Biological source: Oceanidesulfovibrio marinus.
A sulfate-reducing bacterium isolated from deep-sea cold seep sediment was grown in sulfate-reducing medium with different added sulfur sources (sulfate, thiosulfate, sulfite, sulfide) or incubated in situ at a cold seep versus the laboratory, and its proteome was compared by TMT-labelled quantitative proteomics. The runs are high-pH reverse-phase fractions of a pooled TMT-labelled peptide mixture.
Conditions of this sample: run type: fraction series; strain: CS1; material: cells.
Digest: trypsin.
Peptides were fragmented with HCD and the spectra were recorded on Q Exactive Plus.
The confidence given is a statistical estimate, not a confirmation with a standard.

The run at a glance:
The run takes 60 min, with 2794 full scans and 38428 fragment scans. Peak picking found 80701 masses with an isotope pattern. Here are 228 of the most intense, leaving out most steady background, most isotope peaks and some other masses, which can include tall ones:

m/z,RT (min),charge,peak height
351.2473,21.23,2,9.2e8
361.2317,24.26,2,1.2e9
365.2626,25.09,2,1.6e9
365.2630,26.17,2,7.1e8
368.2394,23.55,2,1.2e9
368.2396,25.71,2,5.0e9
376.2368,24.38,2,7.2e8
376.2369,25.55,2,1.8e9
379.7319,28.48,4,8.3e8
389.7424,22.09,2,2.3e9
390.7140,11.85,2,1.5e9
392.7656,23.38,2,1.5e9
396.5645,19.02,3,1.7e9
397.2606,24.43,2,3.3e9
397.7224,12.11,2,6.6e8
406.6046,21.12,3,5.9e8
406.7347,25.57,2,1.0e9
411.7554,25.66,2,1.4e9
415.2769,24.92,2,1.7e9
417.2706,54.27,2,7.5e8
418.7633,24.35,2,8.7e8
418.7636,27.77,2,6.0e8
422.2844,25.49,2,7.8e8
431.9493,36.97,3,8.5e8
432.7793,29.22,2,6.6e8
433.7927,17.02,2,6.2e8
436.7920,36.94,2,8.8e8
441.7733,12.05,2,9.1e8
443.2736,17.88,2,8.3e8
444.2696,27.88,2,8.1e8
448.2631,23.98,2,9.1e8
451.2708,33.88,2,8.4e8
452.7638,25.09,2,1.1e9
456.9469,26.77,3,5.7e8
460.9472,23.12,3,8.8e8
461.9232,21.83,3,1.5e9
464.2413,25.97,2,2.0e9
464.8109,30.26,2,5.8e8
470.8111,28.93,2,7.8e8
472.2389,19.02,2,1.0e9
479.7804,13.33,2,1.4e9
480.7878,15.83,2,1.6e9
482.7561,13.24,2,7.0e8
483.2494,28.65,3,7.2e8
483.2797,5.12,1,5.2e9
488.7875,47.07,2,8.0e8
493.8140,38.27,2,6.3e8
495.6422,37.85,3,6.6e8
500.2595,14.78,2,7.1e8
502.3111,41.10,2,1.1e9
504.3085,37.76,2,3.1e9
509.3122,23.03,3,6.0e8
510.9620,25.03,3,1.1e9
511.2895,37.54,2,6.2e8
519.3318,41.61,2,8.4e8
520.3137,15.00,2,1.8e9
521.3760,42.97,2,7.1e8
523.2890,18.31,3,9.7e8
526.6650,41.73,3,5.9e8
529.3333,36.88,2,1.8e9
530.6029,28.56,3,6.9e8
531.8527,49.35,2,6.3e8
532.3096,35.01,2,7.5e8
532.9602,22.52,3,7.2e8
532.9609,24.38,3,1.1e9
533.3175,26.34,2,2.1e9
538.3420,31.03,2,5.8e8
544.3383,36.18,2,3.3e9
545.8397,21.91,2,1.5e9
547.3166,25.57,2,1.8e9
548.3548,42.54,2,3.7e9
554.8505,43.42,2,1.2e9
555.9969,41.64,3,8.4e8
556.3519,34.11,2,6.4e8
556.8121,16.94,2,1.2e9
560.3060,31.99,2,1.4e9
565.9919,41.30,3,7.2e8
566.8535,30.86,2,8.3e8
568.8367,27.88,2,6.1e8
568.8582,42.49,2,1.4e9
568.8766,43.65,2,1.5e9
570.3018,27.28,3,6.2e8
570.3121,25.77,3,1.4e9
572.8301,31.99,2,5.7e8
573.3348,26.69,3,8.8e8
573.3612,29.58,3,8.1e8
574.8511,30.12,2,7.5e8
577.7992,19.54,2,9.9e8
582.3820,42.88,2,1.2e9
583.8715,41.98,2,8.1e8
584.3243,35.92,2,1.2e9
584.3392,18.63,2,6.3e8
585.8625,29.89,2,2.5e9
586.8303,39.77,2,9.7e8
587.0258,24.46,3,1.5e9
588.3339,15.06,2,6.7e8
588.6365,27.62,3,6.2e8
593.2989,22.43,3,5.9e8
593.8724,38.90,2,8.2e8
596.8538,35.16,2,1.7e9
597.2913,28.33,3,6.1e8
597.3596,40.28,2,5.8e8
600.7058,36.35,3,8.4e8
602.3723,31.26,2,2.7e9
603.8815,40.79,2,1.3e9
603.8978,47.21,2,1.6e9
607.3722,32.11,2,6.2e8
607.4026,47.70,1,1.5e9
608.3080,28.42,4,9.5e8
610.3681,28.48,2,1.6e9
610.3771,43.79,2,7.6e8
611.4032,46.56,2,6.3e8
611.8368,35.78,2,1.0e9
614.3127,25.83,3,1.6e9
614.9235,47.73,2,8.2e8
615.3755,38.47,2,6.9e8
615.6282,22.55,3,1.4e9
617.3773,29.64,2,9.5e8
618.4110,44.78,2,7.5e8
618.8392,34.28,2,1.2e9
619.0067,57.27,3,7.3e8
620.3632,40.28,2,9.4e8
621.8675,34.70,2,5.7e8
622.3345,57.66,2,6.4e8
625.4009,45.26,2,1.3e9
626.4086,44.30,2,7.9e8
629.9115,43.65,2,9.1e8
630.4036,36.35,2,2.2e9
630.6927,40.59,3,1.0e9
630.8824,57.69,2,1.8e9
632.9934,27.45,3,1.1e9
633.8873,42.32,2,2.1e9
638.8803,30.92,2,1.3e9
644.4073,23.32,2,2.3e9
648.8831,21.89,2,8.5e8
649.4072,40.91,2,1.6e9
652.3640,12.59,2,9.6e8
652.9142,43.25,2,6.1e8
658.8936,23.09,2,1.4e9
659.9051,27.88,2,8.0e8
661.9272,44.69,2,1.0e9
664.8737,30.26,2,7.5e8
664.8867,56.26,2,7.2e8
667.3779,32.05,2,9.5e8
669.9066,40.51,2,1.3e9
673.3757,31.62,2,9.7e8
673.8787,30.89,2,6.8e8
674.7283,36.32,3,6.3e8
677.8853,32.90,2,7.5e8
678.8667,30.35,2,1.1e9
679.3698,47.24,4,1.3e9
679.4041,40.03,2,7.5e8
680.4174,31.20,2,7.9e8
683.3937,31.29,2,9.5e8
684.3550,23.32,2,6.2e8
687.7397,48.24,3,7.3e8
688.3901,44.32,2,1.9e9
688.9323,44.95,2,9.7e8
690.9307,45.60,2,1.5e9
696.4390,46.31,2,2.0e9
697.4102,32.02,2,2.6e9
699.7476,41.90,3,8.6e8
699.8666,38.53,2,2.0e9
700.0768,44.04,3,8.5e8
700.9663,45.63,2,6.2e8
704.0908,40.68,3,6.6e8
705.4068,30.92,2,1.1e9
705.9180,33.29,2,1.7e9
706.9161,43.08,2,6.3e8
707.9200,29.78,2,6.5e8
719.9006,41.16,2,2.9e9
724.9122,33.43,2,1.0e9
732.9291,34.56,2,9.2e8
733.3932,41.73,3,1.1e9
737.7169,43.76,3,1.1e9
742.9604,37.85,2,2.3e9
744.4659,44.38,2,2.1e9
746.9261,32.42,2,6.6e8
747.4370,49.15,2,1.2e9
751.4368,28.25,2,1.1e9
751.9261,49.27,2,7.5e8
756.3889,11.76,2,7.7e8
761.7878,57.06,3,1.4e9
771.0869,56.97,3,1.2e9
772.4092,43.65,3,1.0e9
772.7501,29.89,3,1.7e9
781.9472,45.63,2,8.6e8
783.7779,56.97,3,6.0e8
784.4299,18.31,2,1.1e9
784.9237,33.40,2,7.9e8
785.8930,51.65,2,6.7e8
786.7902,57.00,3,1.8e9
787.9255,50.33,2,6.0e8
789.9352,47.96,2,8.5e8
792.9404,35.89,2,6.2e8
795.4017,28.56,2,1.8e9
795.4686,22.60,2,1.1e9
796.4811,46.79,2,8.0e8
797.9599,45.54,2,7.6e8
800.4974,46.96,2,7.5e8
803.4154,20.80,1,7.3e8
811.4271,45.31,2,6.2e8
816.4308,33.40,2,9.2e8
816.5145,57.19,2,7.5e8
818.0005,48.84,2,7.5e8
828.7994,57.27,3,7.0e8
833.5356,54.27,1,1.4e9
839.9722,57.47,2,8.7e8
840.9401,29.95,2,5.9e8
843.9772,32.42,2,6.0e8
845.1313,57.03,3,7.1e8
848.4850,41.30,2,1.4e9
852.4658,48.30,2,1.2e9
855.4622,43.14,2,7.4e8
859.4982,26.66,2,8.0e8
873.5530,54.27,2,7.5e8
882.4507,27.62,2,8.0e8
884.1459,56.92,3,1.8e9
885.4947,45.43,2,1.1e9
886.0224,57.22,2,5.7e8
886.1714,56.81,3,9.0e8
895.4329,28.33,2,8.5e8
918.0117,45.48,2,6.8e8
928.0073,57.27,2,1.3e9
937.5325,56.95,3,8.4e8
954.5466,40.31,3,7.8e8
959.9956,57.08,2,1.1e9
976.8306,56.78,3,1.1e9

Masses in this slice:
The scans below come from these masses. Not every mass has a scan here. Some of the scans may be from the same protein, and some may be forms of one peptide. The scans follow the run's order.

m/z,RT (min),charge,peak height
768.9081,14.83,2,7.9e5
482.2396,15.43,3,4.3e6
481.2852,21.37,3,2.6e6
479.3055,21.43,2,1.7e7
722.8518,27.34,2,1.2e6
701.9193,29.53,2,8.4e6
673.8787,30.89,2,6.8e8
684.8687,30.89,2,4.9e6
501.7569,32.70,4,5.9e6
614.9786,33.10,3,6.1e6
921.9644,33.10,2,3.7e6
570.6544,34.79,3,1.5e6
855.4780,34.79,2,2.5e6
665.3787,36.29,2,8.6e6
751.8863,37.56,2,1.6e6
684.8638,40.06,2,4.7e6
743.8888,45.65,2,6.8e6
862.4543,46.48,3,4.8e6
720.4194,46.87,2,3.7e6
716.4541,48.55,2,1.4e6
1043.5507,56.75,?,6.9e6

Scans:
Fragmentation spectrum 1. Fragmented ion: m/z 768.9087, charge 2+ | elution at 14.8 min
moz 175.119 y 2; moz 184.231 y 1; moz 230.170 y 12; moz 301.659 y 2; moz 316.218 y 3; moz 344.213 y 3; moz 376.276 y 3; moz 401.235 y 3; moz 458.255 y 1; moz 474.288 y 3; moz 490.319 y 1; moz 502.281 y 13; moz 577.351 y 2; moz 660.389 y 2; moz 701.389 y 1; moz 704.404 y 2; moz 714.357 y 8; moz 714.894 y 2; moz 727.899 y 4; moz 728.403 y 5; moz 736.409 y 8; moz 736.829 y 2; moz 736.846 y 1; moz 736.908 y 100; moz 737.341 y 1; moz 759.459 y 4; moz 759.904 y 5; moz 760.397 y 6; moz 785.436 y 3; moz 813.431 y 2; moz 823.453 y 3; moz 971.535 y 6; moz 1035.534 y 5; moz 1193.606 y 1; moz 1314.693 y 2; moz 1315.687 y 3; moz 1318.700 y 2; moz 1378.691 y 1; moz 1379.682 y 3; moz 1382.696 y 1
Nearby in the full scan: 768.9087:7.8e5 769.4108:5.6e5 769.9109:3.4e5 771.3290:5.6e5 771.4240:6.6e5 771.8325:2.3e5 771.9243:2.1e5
Suggested sequence: (+229.16)-NGTPDVM(+15.99)SNK(+229.16), 99%
Protein: Tripartite ATP-independent transporter solute receptor, DctP family (E8L03_12825, A0ABX6NGK5)
Labelled peaks: 230.170 (intact tag), 316.218 (a1+), 344.213 (b1+), 376.276 (y1+), 401.235 (b2+), 474.288 (a3+), 490.319 (y2+), 502.281 (b3+), 577.351 (y3+), 660.389 (y4-CH4SO+), 714.357 (b5+), 736.908 (p-CH4SO++), 759.459 (y5-CH4SO+), 759.904 (p-H2O++), 760.397 (p-NH3++), 785.436 (a6+), 813.431 (b6+), 823.453 (y5+), 971.535 (y7-CH4SO+), 1035.534 (y7+), 1193.606 (y9+)

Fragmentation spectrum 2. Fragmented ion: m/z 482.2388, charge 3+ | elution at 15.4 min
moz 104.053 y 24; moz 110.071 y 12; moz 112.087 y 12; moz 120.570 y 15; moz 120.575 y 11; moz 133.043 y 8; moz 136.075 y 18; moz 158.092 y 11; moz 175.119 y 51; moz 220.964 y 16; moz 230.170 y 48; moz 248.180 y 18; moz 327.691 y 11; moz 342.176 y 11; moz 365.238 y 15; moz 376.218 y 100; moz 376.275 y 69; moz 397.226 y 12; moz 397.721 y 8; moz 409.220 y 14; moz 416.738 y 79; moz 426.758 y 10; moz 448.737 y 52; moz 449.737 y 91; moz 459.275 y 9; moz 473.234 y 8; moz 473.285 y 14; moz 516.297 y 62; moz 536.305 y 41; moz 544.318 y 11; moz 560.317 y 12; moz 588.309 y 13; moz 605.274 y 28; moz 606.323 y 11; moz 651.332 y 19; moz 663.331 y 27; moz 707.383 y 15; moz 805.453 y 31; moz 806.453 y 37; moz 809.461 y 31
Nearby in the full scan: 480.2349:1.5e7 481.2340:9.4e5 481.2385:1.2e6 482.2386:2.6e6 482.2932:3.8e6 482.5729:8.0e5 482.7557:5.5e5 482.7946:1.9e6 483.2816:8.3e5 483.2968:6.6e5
Suggested sequence: (+229.16)-TGAGM(+15.99)MDC(+57.02)K(+229.16), 95%; else (+229.16)-TGAGMM(+15.99)DC(+57.02)K(+229.16), 5%
Protein: Elongation factor Ts (tsf, A0A6P1ZKE4)
Labelled peaks for the leading candidate: 104.053 (immonium M), 133.043 (immonium C(cam)), 230.170 (intact tag), 376.275 (y1+), 459.275 (b3+), 516.297 (b4+), 536.305 (y2+), 651.332 (y3+), 663.331 (b5+)

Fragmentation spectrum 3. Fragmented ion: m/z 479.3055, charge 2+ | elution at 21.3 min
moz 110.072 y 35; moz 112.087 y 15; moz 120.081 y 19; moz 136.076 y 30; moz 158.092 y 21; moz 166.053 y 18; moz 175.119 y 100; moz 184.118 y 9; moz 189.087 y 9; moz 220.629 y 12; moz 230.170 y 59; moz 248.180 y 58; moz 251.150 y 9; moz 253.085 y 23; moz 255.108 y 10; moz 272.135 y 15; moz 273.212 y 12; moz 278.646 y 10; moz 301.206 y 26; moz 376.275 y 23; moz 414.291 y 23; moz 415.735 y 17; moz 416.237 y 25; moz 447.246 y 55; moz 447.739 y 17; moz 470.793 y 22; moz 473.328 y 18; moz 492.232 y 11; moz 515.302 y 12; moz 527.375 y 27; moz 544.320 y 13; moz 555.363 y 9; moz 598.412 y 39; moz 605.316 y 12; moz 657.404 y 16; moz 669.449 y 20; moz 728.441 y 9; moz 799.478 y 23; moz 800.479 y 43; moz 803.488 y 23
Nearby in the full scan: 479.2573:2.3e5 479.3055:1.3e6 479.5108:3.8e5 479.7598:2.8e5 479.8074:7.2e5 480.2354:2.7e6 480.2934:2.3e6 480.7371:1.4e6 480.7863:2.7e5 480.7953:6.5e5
Suggested sequence: (+229.16)-AILAANR, 99%
Protein: ABC transporter ATP-binding protein (E8L03_08875, A0ABX6NEP4)
Labelled peaks: 112.087 (immonium R-NH3), 158.092 (y1-NH3+), 175.119 (y1+), 230.170 (intact tag), 272.135 (y2-NH3+), 273.212 (a1+), 301.206 (b1+), 414.291 (b2+), 470.793 (p-NH3++), 527.375 (b3+), 544.320 (y5+), 598.412 (b4+), 657.404 (y6+), 669.449 (b5+)

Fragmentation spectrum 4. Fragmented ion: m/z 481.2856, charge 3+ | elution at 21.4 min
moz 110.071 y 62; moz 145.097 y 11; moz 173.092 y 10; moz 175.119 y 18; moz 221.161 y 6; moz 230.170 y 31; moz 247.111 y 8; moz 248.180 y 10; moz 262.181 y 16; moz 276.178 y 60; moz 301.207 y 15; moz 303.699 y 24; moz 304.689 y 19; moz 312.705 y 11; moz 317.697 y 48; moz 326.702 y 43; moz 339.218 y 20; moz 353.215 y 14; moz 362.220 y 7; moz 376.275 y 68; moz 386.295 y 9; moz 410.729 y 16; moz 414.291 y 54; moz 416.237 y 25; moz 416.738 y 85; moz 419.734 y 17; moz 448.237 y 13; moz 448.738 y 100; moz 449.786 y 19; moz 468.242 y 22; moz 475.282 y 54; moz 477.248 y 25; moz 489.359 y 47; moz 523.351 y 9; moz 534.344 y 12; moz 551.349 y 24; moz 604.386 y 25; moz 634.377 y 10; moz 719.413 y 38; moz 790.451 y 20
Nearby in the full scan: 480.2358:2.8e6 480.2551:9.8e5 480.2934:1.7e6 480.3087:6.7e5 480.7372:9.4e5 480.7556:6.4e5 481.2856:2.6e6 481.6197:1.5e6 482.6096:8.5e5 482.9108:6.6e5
Suggested sequence: (+229.16)-AIHTADDLK(+229.16), 99%
Protein: Tripartite ATP-independent transporter solute receptor, DctP family (E8L03_12825, A0ABX6NGK5)
Labelled peaks: 110.071 (immonium H), 145.097 (internal-TA-CO), 173.092 (internal-TA), 230.170 (intact tag), 276.178 (b3++), 301.207 (b1+), 317.697 (b4-H2O++), 326.702 (b4++), 353.215 (b5-H2O++), 362.220 (b5++), 376.275 (y1+), 386.295 (a2+), 410.729 (b6-H2O++), 414.291 (b2+), 419.734 (b6++), 468.242 (b7-H2O++), 475.282 (p-H2O+++), 477.248 (b7++), 489.359 (y2+), 523.351 (a3+), 551.349 (b3+), 604.386 (y3+), 719.413 (y4+), 790.451 (y5+)

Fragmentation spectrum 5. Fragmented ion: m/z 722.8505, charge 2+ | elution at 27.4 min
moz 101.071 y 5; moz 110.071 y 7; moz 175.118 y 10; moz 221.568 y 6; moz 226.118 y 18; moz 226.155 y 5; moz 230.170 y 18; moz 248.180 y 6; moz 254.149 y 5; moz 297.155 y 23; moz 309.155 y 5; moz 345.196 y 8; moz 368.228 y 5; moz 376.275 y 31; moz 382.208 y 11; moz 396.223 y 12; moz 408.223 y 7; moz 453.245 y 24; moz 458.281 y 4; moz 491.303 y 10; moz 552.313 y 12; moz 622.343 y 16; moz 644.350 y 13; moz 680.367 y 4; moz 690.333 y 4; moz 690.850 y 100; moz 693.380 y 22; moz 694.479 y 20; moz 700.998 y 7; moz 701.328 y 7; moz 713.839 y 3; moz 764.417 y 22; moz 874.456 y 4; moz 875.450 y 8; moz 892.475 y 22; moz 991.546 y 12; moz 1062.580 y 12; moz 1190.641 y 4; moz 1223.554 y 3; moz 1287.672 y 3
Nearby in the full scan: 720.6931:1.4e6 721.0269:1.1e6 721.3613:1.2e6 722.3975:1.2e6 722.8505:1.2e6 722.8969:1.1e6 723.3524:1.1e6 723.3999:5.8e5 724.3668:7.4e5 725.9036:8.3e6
Suggested sequence: (+229.16)-DLFGM(+15.99)TGESSR, 90%
Protein: HDOD domain-containing protein (E8L03_19050, A0ABX6NJV6)
Labelled peaks: 175.118 (y1+), 230.170 (intact tag), 345.196 (b1+), 458.281 (b2+), 644.350 (b4-H2O+), 690.850 (p-CH4SO++), 713.839 (p-H2O++)

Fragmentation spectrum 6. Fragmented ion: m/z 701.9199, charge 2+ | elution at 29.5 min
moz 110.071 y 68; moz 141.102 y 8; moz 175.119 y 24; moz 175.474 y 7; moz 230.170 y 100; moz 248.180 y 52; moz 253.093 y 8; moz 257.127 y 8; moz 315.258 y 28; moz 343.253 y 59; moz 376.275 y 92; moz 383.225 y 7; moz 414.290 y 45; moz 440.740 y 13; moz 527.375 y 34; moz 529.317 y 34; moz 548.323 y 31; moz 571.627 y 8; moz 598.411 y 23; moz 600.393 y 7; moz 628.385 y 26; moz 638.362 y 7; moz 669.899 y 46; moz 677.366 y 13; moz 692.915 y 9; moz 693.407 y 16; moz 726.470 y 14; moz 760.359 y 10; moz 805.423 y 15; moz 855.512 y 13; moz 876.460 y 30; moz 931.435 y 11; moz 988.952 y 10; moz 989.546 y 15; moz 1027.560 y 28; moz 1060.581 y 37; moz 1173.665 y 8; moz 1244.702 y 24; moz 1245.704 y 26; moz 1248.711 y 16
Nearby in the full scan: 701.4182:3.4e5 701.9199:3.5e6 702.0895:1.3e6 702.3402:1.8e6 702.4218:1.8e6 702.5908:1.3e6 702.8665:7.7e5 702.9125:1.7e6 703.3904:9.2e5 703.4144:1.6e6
Suggested sequence: (+229.16)-IALAQEGDK(+229.16), 99%
Protein: Elongation factor Ts (tsf, A0A6P1ZKE4)
Labelled peaks: 230.170 (intact tag), 315.258 (a1+), 343.253 (b1+), 376.275 (y1+), 414.290 (b2+), 527.375 (b3+), 548.323 (y3+), 598.411 (b4+), 677.366 (y4+), 692.915 (p-H2O++), 693.407 (p-NH3++), 726.470 (b5+), 805.423 (y5+), 855.512 (b6+), 876.460 (y6+), 989.546 (y7+), 1027.560 (b8+), 1060.581 (y8+)

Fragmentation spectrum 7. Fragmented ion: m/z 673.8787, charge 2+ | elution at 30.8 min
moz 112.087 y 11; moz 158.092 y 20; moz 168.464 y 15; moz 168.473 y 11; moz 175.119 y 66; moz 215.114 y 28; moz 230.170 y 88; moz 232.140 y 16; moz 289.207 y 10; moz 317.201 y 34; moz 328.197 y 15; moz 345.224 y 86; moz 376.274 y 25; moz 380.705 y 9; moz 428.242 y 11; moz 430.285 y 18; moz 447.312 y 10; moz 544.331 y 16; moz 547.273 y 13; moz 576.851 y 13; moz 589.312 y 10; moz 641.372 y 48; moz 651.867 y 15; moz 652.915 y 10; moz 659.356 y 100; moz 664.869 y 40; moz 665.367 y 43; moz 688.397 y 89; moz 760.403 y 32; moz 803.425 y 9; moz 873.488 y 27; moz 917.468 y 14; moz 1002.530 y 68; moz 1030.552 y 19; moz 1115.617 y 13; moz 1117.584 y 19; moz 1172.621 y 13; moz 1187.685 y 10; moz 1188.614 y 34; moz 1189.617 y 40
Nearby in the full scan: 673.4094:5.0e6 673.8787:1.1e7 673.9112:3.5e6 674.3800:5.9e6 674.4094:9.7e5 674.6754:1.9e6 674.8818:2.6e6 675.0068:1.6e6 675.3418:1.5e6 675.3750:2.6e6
Suggested sequence: (+229.16)-SLNDTIEIGR, 99%
Protein: Elongation factor Ts (tsf, A0A6P1ZKE4)
Labelled peaks: 112.087 (immonium R-NH3), 158.092 (y1-NH3+), 175.119 (y1+), 215.114 (y2-NH3+), 230.170 (intact tag), 232.140 (y2+), 289.207 (a1+), 317.201 (b1+), 328.197 (y3-NH3+), 345.224 (y3+), 430.285 (b2+), 544.331 (b3+), 659.356 (b4+), 664.869 (p-H2O++), 665.367 (p-NH3++), 688.397 (y6+), 760.403 (b5+), 803.425 (y7+), 873.488 (b6+), 917.468 (y8+), 1002.530 (b7+), 1030.552 (y9+), 1115.617 (b8+)

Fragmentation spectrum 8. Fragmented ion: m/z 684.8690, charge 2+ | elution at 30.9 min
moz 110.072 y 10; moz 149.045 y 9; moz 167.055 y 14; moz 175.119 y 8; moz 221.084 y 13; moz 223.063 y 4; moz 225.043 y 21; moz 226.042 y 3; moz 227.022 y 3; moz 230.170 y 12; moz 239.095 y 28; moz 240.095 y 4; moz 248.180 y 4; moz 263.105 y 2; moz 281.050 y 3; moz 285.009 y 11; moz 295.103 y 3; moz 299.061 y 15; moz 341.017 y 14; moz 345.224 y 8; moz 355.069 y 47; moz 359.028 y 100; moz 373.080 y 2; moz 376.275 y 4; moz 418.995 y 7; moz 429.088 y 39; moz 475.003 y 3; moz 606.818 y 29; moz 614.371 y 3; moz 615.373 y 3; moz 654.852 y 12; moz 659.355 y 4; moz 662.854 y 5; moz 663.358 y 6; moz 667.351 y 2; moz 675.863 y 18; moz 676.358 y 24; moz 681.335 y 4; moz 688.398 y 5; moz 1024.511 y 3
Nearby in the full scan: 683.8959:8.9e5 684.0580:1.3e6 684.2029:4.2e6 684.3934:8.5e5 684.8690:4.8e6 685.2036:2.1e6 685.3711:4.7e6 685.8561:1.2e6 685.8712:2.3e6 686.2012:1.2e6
Suggested sequence: (+229.16)-SLNDTIEIGR, carrying a sodium ion in place of a proton (+21.982 Da) at an undetermined site, 35%
Protein: Elongation factor Ts (tsf, A0A6P1ZKE4), if the peptide is right
Labelled peaks: 175.119 (y1+), 230.170 (intact tag), 345.224 (y3+), 675.863 (p-H2O++), 676.358 (p-NH3++), 681.335 (b4+), 688.398 (y6+), 1024.511 (b7+)

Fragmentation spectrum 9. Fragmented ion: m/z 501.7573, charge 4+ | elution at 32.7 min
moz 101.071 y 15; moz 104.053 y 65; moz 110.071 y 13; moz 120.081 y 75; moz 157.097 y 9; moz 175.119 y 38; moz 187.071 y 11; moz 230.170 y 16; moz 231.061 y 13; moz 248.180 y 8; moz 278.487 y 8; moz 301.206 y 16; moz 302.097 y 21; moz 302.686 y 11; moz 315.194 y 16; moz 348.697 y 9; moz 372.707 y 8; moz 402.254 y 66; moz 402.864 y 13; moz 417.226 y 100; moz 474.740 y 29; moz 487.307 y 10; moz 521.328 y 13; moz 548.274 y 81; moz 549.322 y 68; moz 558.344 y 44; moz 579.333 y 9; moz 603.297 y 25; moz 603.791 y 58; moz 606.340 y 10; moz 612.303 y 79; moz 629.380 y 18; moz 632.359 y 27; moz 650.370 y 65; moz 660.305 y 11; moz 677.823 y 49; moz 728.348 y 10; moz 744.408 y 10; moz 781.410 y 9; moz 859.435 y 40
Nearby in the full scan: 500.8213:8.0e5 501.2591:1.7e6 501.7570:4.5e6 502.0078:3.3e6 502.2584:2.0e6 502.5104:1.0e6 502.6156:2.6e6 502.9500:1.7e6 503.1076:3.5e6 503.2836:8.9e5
Suggested sequence: none found

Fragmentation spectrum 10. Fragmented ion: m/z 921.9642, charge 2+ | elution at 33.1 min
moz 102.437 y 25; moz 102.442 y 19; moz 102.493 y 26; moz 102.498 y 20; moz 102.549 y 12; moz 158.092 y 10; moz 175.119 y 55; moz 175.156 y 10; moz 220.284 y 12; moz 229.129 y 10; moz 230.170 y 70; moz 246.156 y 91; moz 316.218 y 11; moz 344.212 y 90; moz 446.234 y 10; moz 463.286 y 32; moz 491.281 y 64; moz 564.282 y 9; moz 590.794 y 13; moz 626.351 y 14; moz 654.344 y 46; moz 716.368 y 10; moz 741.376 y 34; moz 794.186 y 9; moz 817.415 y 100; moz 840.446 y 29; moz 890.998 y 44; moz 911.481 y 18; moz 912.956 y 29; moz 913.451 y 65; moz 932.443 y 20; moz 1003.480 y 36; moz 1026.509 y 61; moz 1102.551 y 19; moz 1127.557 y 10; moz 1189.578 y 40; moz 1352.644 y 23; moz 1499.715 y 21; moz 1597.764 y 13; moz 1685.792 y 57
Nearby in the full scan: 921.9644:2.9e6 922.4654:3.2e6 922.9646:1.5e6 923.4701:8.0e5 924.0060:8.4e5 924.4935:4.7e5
Suggested sequence: (+229.16)-NFYSVADTAAQAEAR, 99%
Protein: Flagellar hook-length control protein FliK (E8L03_07845, A0ABX6NGW7)
Labelled peaks: 158.092 (y1-NH3+), 175.119 (y1+), 229.129 (y2-NH3+), 230.170 (intact tag), 246.156 (y2+), 316.218 (a1+), 344.212 (b1+), 446.234 (y4+), 463.286 (a2+), 491.281 (b2+), 626.351 (a3+), 654.344 (b3+), 716.368 (y7+), 741.376 (b4+), 817.415 (y8+), 840.446 (b5+), 911.481 (b6+), 912.956 (p-H2O++), 913.451 (p-NH3++), 932.443 (y9+), 1003.480 (y10+), 1026.509 (b7+), 1102.551 (y11+), 1127.557 (b8+), 1189.578 (y12+), 1352.644 (y13+), 1499.715 (y14+), 1597.764 (b13+)

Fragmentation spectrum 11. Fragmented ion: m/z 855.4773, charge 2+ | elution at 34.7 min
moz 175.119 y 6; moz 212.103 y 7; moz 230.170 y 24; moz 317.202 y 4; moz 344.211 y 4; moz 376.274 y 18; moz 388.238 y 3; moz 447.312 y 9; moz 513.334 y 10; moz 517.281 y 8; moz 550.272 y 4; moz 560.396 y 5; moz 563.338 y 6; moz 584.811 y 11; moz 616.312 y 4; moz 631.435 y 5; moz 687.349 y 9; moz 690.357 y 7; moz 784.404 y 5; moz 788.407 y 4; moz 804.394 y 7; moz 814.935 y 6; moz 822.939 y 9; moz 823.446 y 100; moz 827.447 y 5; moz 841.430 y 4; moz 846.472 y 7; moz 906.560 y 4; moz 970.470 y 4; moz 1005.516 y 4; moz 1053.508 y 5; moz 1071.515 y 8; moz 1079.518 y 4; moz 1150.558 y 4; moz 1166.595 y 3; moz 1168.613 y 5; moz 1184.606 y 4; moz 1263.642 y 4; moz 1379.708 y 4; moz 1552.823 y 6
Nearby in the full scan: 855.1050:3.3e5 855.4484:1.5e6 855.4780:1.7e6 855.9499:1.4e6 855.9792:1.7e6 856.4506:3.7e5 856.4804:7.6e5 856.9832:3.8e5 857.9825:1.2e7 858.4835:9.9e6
Suggested sequence: (+229.16)-SAESAEFQALAK(+229.16), 99%
Protein: Elongation factor Ts (tsf, A0A6P1ZKE4)
Labelled peaks: 230.170 (intact tag), 317.202 (b1+), 376.274 (y1+), 388.238 (b2+), 447.312 (y2+), 517.281 (b3+), 560.396 (y3+), 631.435 (y4+), 804.394 (b6+), 846.472 (p-H2O++), 906.560 (y6+), 1079.518 (b8+), 1150.558 (b9+), 1263.642 (b10+)

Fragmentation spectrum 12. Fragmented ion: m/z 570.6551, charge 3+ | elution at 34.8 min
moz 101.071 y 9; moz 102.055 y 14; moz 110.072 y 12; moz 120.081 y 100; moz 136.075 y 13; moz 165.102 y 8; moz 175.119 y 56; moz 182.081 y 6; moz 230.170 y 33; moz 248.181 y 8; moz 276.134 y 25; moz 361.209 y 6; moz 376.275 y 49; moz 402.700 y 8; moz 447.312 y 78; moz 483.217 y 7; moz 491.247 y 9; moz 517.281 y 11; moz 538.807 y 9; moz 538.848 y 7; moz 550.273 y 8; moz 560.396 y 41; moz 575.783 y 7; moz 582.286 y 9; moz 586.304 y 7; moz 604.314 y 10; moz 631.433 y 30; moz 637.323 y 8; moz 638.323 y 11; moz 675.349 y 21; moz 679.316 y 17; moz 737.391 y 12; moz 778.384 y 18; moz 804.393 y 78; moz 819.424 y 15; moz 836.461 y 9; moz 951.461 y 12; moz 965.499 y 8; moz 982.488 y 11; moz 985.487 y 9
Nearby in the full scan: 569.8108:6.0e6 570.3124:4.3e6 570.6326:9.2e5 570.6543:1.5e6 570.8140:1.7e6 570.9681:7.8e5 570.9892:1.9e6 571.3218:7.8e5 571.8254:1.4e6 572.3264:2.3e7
Same neutral mass as scan 11, in a different charge state and at about the same time. Recurring here: scan 11's b3+, b6+, y1+, y2+, y3+ and y4+.
Suggested sequence: (+229.16)-SAESAEFQALAK(+229.16), 99%
Protein: Elongation factor Ts (tsf, A0A6P1ZKE4)
Labelled peaks: 101.071 (immonium Q), 102.055 (immonium E), 120.081 (immonium F), 230.170 (intact tag), 276.134 (internal-FQ), 376.275 (y1+), 447.312 (y2+), 517.281 (b3+), 560.396 (y3+), 586.304 (b4-H2O+), 604.314 (b4+), 631.433 (y4+), 675.349 (b5+), 804.393 (b6+), 951.461 (b7+)

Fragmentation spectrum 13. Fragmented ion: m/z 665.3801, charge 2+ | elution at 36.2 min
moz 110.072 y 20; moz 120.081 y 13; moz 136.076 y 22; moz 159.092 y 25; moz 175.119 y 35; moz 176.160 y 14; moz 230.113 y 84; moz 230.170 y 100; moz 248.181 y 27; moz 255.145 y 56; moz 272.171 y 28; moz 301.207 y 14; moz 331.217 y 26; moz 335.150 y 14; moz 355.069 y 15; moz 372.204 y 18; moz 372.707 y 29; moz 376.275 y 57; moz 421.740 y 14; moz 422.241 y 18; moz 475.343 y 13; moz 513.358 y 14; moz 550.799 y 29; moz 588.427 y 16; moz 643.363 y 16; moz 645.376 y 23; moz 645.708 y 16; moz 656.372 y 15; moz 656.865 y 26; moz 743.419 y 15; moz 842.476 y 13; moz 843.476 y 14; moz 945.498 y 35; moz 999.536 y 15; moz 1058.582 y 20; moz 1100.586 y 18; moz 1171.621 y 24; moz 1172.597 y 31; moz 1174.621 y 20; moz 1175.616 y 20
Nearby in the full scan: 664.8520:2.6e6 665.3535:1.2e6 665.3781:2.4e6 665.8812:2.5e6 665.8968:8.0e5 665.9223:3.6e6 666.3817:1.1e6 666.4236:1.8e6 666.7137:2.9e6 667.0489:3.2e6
Suggested sequence: (+229.16)-TLNSWNLPR, 99%
Protein: HDOD domain-containing protein (E8L03_19050, A0ABX6NJV6)
Labelled peaks: 159.092 (immonium W), 175.119 (y1+), 230.170 (intact tag), 255.145 (y2-NH3+), 272.171 (y2+), 331.217 (b1+), 645.376 (b4+), 656.372 (p-H2O++), 656.865 (p-NH3++), 945.498 (b6+), 999.536 (y8+), 1058.582 (b7+)

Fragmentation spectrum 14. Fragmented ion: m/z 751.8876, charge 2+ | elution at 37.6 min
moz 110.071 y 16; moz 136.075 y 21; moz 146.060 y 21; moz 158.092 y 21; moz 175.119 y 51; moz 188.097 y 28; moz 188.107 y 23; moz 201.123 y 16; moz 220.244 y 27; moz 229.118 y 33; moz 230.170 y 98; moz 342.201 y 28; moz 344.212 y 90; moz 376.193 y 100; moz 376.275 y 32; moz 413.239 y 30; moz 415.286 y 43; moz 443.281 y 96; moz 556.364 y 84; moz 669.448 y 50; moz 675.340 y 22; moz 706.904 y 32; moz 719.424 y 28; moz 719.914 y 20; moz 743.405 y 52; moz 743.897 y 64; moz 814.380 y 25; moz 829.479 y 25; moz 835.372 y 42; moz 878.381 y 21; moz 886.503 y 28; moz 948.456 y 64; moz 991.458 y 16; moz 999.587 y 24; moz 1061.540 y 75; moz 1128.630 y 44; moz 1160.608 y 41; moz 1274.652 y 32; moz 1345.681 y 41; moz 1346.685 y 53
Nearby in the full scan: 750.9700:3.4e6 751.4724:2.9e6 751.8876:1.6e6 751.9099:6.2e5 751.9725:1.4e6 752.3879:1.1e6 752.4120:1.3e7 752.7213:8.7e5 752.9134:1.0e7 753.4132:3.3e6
Suggested sequence: DLIAVLGENM(+15.99)QAGR, 80%
Protein: Elongation factor Ts (tsf, A0A6P1ZKE4), if the peptide is right
Labelled peaks: 158.092 (y1-NH3+), 175.119 (y1+), 201.123 (a2+), 229.118 (b2+), 342.201 (b3+), 413.239 (b4+), 814.380 (y8-CH4SO+), 878.381 (y8+), 991.458 (y9+), 1274.652 (y12+)

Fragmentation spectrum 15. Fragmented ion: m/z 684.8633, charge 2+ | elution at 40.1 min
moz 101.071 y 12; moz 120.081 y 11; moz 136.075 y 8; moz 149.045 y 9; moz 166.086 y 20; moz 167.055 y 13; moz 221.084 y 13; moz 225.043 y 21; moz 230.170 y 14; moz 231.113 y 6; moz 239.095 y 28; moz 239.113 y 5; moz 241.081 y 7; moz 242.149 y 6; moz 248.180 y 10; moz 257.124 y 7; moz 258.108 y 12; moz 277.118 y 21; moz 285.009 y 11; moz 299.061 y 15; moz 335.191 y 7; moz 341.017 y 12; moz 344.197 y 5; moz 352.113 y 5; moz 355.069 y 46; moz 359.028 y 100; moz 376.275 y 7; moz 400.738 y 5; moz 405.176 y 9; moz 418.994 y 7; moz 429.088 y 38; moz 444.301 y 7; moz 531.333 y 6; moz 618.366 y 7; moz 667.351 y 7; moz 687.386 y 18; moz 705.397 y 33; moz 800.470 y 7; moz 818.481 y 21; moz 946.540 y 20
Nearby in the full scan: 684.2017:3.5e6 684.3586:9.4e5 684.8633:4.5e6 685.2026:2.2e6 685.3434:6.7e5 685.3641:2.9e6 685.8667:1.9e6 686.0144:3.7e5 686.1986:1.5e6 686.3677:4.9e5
Suggested sequence: (+229.16)-TISSSLQQEF, 99%
Protein: Tripartite ATP-independent transporter solute receptor, DctP family (E8L03_12825, A0ABX6NGK5)
Labelled peaks: 101.071 (immonium Q), 120.081 (immonium F), 166.086 (y1+), 230.170 (intact tag), 277.118 (y2-H2O+), 405.176 (y3-H2O+), 444.301 (b2+), 531.333 (b3+), 618.366 (b4+), 687.386 (b5-H2O+), 705.397 (b5+), 800.470 (b6-H2O+), 818.481 (b6+), 946.540 (b7+)

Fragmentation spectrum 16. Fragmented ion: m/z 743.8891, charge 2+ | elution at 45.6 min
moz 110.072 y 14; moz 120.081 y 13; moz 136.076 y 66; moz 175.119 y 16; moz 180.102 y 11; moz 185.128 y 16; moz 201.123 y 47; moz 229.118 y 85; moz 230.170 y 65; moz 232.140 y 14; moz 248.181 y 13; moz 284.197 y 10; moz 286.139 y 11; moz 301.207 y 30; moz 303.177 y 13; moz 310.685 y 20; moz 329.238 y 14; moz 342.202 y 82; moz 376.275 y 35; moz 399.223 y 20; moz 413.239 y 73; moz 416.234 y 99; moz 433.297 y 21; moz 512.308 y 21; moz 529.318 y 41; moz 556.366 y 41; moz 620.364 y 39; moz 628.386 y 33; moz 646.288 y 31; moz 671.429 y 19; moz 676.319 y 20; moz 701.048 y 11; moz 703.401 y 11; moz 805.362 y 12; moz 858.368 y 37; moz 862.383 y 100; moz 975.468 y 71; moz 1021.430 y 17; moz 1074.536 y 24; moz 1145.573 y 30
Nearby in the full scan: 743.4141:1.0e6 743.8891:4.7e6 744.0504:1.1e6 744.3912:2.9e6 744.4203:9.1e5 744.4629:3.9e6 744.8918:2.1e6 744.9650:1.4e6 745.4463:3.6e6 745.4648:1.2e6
Suggested sequence: DLIAVLGENMQAGR, 99%
Protein: Elongation factor Ts (tsf, A0A6P1ZKE4)
Labelled peaks: 175.119 (y1+), 185.128 (internal-IA), 201.123 (a2+), 229.118 (b2+), 232.140 (y2+), 284.197 (internal-IAV), 303.177 (y3+), 342.202 (b3+), 399.223 (internal-VLGE), 413.239 (b4+), 512.308 (b5+), 676.319 (y6+), 805.362 (y7+), 862.383 (y8+), 975.468 (y9+), 1074.536 (y10+), 1145.573 (y11+)

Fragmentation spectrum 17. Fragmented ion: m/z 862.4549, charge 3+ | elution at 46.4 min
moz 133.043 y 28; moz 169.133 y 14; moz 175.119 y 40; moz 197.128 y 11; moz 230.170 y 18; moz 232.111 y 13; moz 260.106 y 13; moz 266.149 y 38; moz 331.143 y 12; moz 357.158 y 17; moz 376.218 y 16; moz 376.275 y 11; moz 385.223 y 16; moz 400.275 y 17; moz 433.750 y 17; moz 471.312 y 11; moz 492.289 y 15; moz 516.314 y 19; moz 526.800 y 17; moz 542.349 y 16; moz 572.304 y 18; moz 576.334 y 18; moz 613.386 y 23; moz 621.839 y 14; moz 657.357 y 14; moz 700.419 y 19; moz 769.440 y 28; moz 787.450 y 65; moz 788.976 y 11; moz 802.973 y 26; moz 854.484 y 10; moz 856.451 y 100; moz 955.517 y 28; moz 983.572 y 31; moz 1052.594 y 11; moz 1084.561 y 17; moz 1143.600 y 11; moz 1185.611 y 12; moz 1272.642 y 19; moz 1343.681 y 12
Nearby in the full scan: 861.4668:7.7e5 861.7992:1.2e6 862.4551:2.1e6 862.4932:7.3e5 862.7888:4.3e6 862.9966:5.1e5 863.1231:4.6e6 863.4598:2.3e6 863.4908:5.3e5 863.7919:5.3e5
Suggested sequence: (+229.16)-QIAASSPVC(+57.02)VASTEVPQDLLDR, 99%
Protein: Elongation factor Ts (tsf, A0A6P1ZKE4)
Labelled peaks: 133.043 (immonium C(cam)), 169.133 (internal-PV-CO), 175.119 (y1+), 197.128 (internal-PV), 230.170 (intact tag), 232.111 (internal-VC(+57.02)-CO), 260.106 (internal-VC(+57.02)), 331.143 (internal-C(+57.02)VA), 357.158 (internal-PVC(+57.02)), 385.223 (y3-H2O+), 471.312 (b2+), 516.314 (y4+), 542.349 (b3+), 613.386 (b4+), 700.419 (b5+), 769.440 (b6-H2O+), 787.450 (b6+), 856.451 (y7+), 955.517 (y8+), 983.572 (b8+), 1084.561 (y9+), 1143.600 (b9+), 1185.611 (y10+), 1272.642 (y11+), 1343.681 (y12+)

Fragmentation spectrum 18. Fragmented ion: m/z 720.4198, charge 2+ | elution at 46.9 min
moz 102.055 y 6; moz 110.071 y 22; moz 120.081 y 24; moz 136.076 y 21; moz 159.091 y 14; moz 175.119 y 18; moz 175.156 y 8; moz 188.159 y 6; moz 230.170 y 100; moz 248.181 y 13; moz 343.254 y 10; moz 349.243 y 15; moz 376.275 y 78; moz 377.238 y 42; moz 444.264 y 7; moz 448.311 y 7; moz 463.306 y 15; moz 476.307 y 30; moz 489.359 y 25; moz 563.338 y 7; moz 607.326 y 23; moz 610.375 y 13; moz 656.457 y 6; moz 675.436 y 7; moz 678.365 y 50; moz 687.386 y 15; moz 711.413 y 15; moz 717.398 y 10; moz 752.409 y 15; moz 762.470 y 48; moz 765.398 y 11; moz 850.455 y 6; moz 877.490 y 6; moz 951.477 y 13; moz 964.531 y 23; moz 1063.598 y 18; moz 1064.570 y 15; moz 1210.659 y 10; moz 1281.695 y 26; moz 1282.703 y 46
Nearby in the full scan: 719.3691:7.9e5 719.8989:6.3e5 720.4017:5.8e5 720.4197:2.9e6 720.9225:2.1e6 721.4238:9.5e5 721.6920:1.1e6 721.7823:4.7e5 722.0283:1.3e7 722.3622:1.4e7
Suggested sequence: (+229.16)-FVSDSWLK(+229.16), 99%
Protein: Tripartite ATP-independent transporter solute receptor, DctP family (E8L03_12825, A0ABX6NGK5)
Labelled peaks: 120.081 (immonium F), 159.091 (immonium W), 230.170 (intact tag), 349.243 (a1+), 376.275 (y1+), 377.238 (b1+), 448.311 (a2+), 476.307 (b2+), 489.359 (y2+), 563.338 (b3+), 675.436 (y3+), 678.365 (b4+), 711.413 (p-H2O++), 762.470 (y4+), 765.398 (b5+), 877.490 (y5+), 951.477 (b6+), 964.531 (y6+), 1063.598 (y7+)

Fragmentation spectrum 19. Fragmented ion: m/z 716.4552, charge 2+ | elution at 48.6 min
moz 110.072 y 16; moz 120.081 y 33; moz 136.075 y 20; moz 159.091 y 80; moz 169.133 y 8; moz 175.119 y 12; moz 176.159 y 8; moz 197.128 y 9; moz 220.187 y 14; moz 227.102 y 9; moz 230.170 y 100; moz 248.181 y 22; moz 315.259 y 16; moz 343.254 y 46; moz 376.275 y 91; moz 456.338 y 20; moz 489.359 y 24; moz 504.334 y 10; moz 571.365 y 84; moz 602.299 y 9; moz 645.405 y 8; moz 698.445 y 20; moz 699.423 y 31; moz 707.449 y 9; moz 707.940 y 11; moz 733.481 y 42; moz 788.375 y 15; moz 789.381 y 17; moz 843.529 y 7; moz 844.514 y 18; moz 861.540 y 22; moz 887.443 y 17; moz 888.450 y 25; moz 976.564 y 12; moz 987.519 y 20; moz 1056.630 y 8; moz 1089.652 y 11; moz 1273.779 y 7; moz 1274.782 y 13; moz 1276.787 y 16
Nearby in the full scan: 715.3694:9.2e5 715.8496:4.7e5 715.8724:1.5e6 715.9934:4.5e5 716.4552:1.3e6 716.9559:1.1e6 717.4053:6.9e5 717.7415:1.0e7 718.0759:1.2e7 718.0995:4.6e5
Suggested sequence: (+229.16)-LLDQPFIK(+229.16), 99%
Protein: Elongation factor Ts (tsf, A0A6P1ZKE4)
Labelled peaks: 120.081 (immonium F), 230.170 (intact tag), 315.259 (a1+), 343.254 (b1+), 376.275 (y1+), 456.338 (b2+), 489.359 (y2+), 571.365 (b3+), 699.423 (b4+), 707.449 (p-H2O++), 707.940 (p-NH3++), 733.481 (y4+), 844.514 (y5-NH3+), 861.540 (y5+), 976.564 (y6+), 1056.630 (b7+), 1089.652 (y7+)

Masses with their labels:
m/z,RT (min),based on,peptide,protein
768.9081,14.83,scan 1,(+229.16)-NGTPDVM(+15.99)SNK(+229.16),"Tripartite ATP-independent transporter solute receptor, DctP family (A0ABX6NGK5)"
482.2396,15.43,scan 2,(+229.16)-TGAGM(+15.99)MDC(+57.02)K(+229.16) (site uncertain),tsf
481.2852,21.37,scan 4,(+229.16)-AIHTADDLK(+229.16),"Tripartite ATP-independent transporter solute receptor, DctP family (A0ABX6NGK5)"
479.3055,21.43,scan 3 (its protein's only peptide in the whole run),(+229.16)-AILAANR,ABC transporter ATP-binding protein (A0ABX6NEP4) (rests on one peptide)
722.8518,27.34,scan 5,(+229.16)-DLFGM(+15.99)TGESSR,HDOD domain-containing protein (A0ABX6NJV6)
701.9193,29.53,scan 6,(+229.16)-IALAQEGDK(+229.16),tsf
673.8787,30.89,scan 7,(+229.16)-SLNDTIEIGR,tsf
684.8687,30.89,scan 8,(+229.16)-SLNDTIEIGR with a sodium ion in place of a proton (+21.982 Da) (unlocalised) (only a guess),"tsf, if the peptide is right"
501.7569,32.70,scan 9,no label,-
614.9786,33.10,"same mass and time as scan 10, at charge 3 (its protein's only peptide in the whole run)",(+229.16)-NFYSVADTAAQAEAR,Flagellar hook-length control protein FliK (A0ABX6NGW7) (rests on one peptide)
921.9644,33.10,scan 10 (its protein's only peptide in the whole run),(+229.16)-NFYSVADTAAQAEAR,Flagellar hook-length control protein FliK (A0ABX6NGW7) (rests on one peptide)
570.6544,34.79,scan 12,(+229.16)-SAESAEFQALAK(+229.16),tsf
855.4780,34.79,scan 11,(+229.16)-SAESAEFQALAK(+229.16),tsf
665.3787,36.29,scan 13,(+229.16)-TLNSWNLPR,HDOD domain-containing protein (A0ABX6NJV6)
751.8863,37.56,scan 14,DLIAVLGENM(+15.99)QAGR (uncertain),"tsf, if the peptide is right"
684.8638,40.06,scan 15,(+229.16)-TISSSLQQEF,"Tripartite ATP-independent transporter solute receptor, DctP family (A0ABX6NGK5)"
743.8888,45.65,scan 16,DLIAVLGENMQAGR,tsf
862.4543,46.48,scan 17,(+229.16)-QIAASSPVC(+57.02)VASTEVPQDLLDR,tsf
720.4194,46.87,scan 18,(+229.16)-FVSDSWLK(+229.16),"Tripartite ATP-independent transporter solute receptor, DctP family (A0ABX6NGK5)"
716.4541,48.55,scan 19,(+229.16)-LLDQPFIK(+229.16),tsf
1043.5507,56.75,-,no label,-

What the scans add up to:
- Scans 1, 4, 15 and 18: 4 peptides of Tripartite ATP-independent transporter solute receptor, DctP family (E8L03_12825, A0ABX6NGK5). These scans cover residues 172-180, 186-195, 225-234 and 255-262 of its 353 residues.
- Scans 2, 6, 7, 11, 12, 16, 17 and 19: 7 peptides of Elongation factor Ts (tsf, A0A6P1ZKE4). These scans cover residues 15-23, 61-69, 139-152, 187-198, 203-224, 260-267 and 283-292 of its 303 residues. Scans 8 and 14 may belong here too.
- Scans 5 and 13: 2 peptides of HDOD domain-containing protein (E8L03_19050, A0ABX6NJV6). These scans cover residues 30-40 and 198-206 of its 287 residues.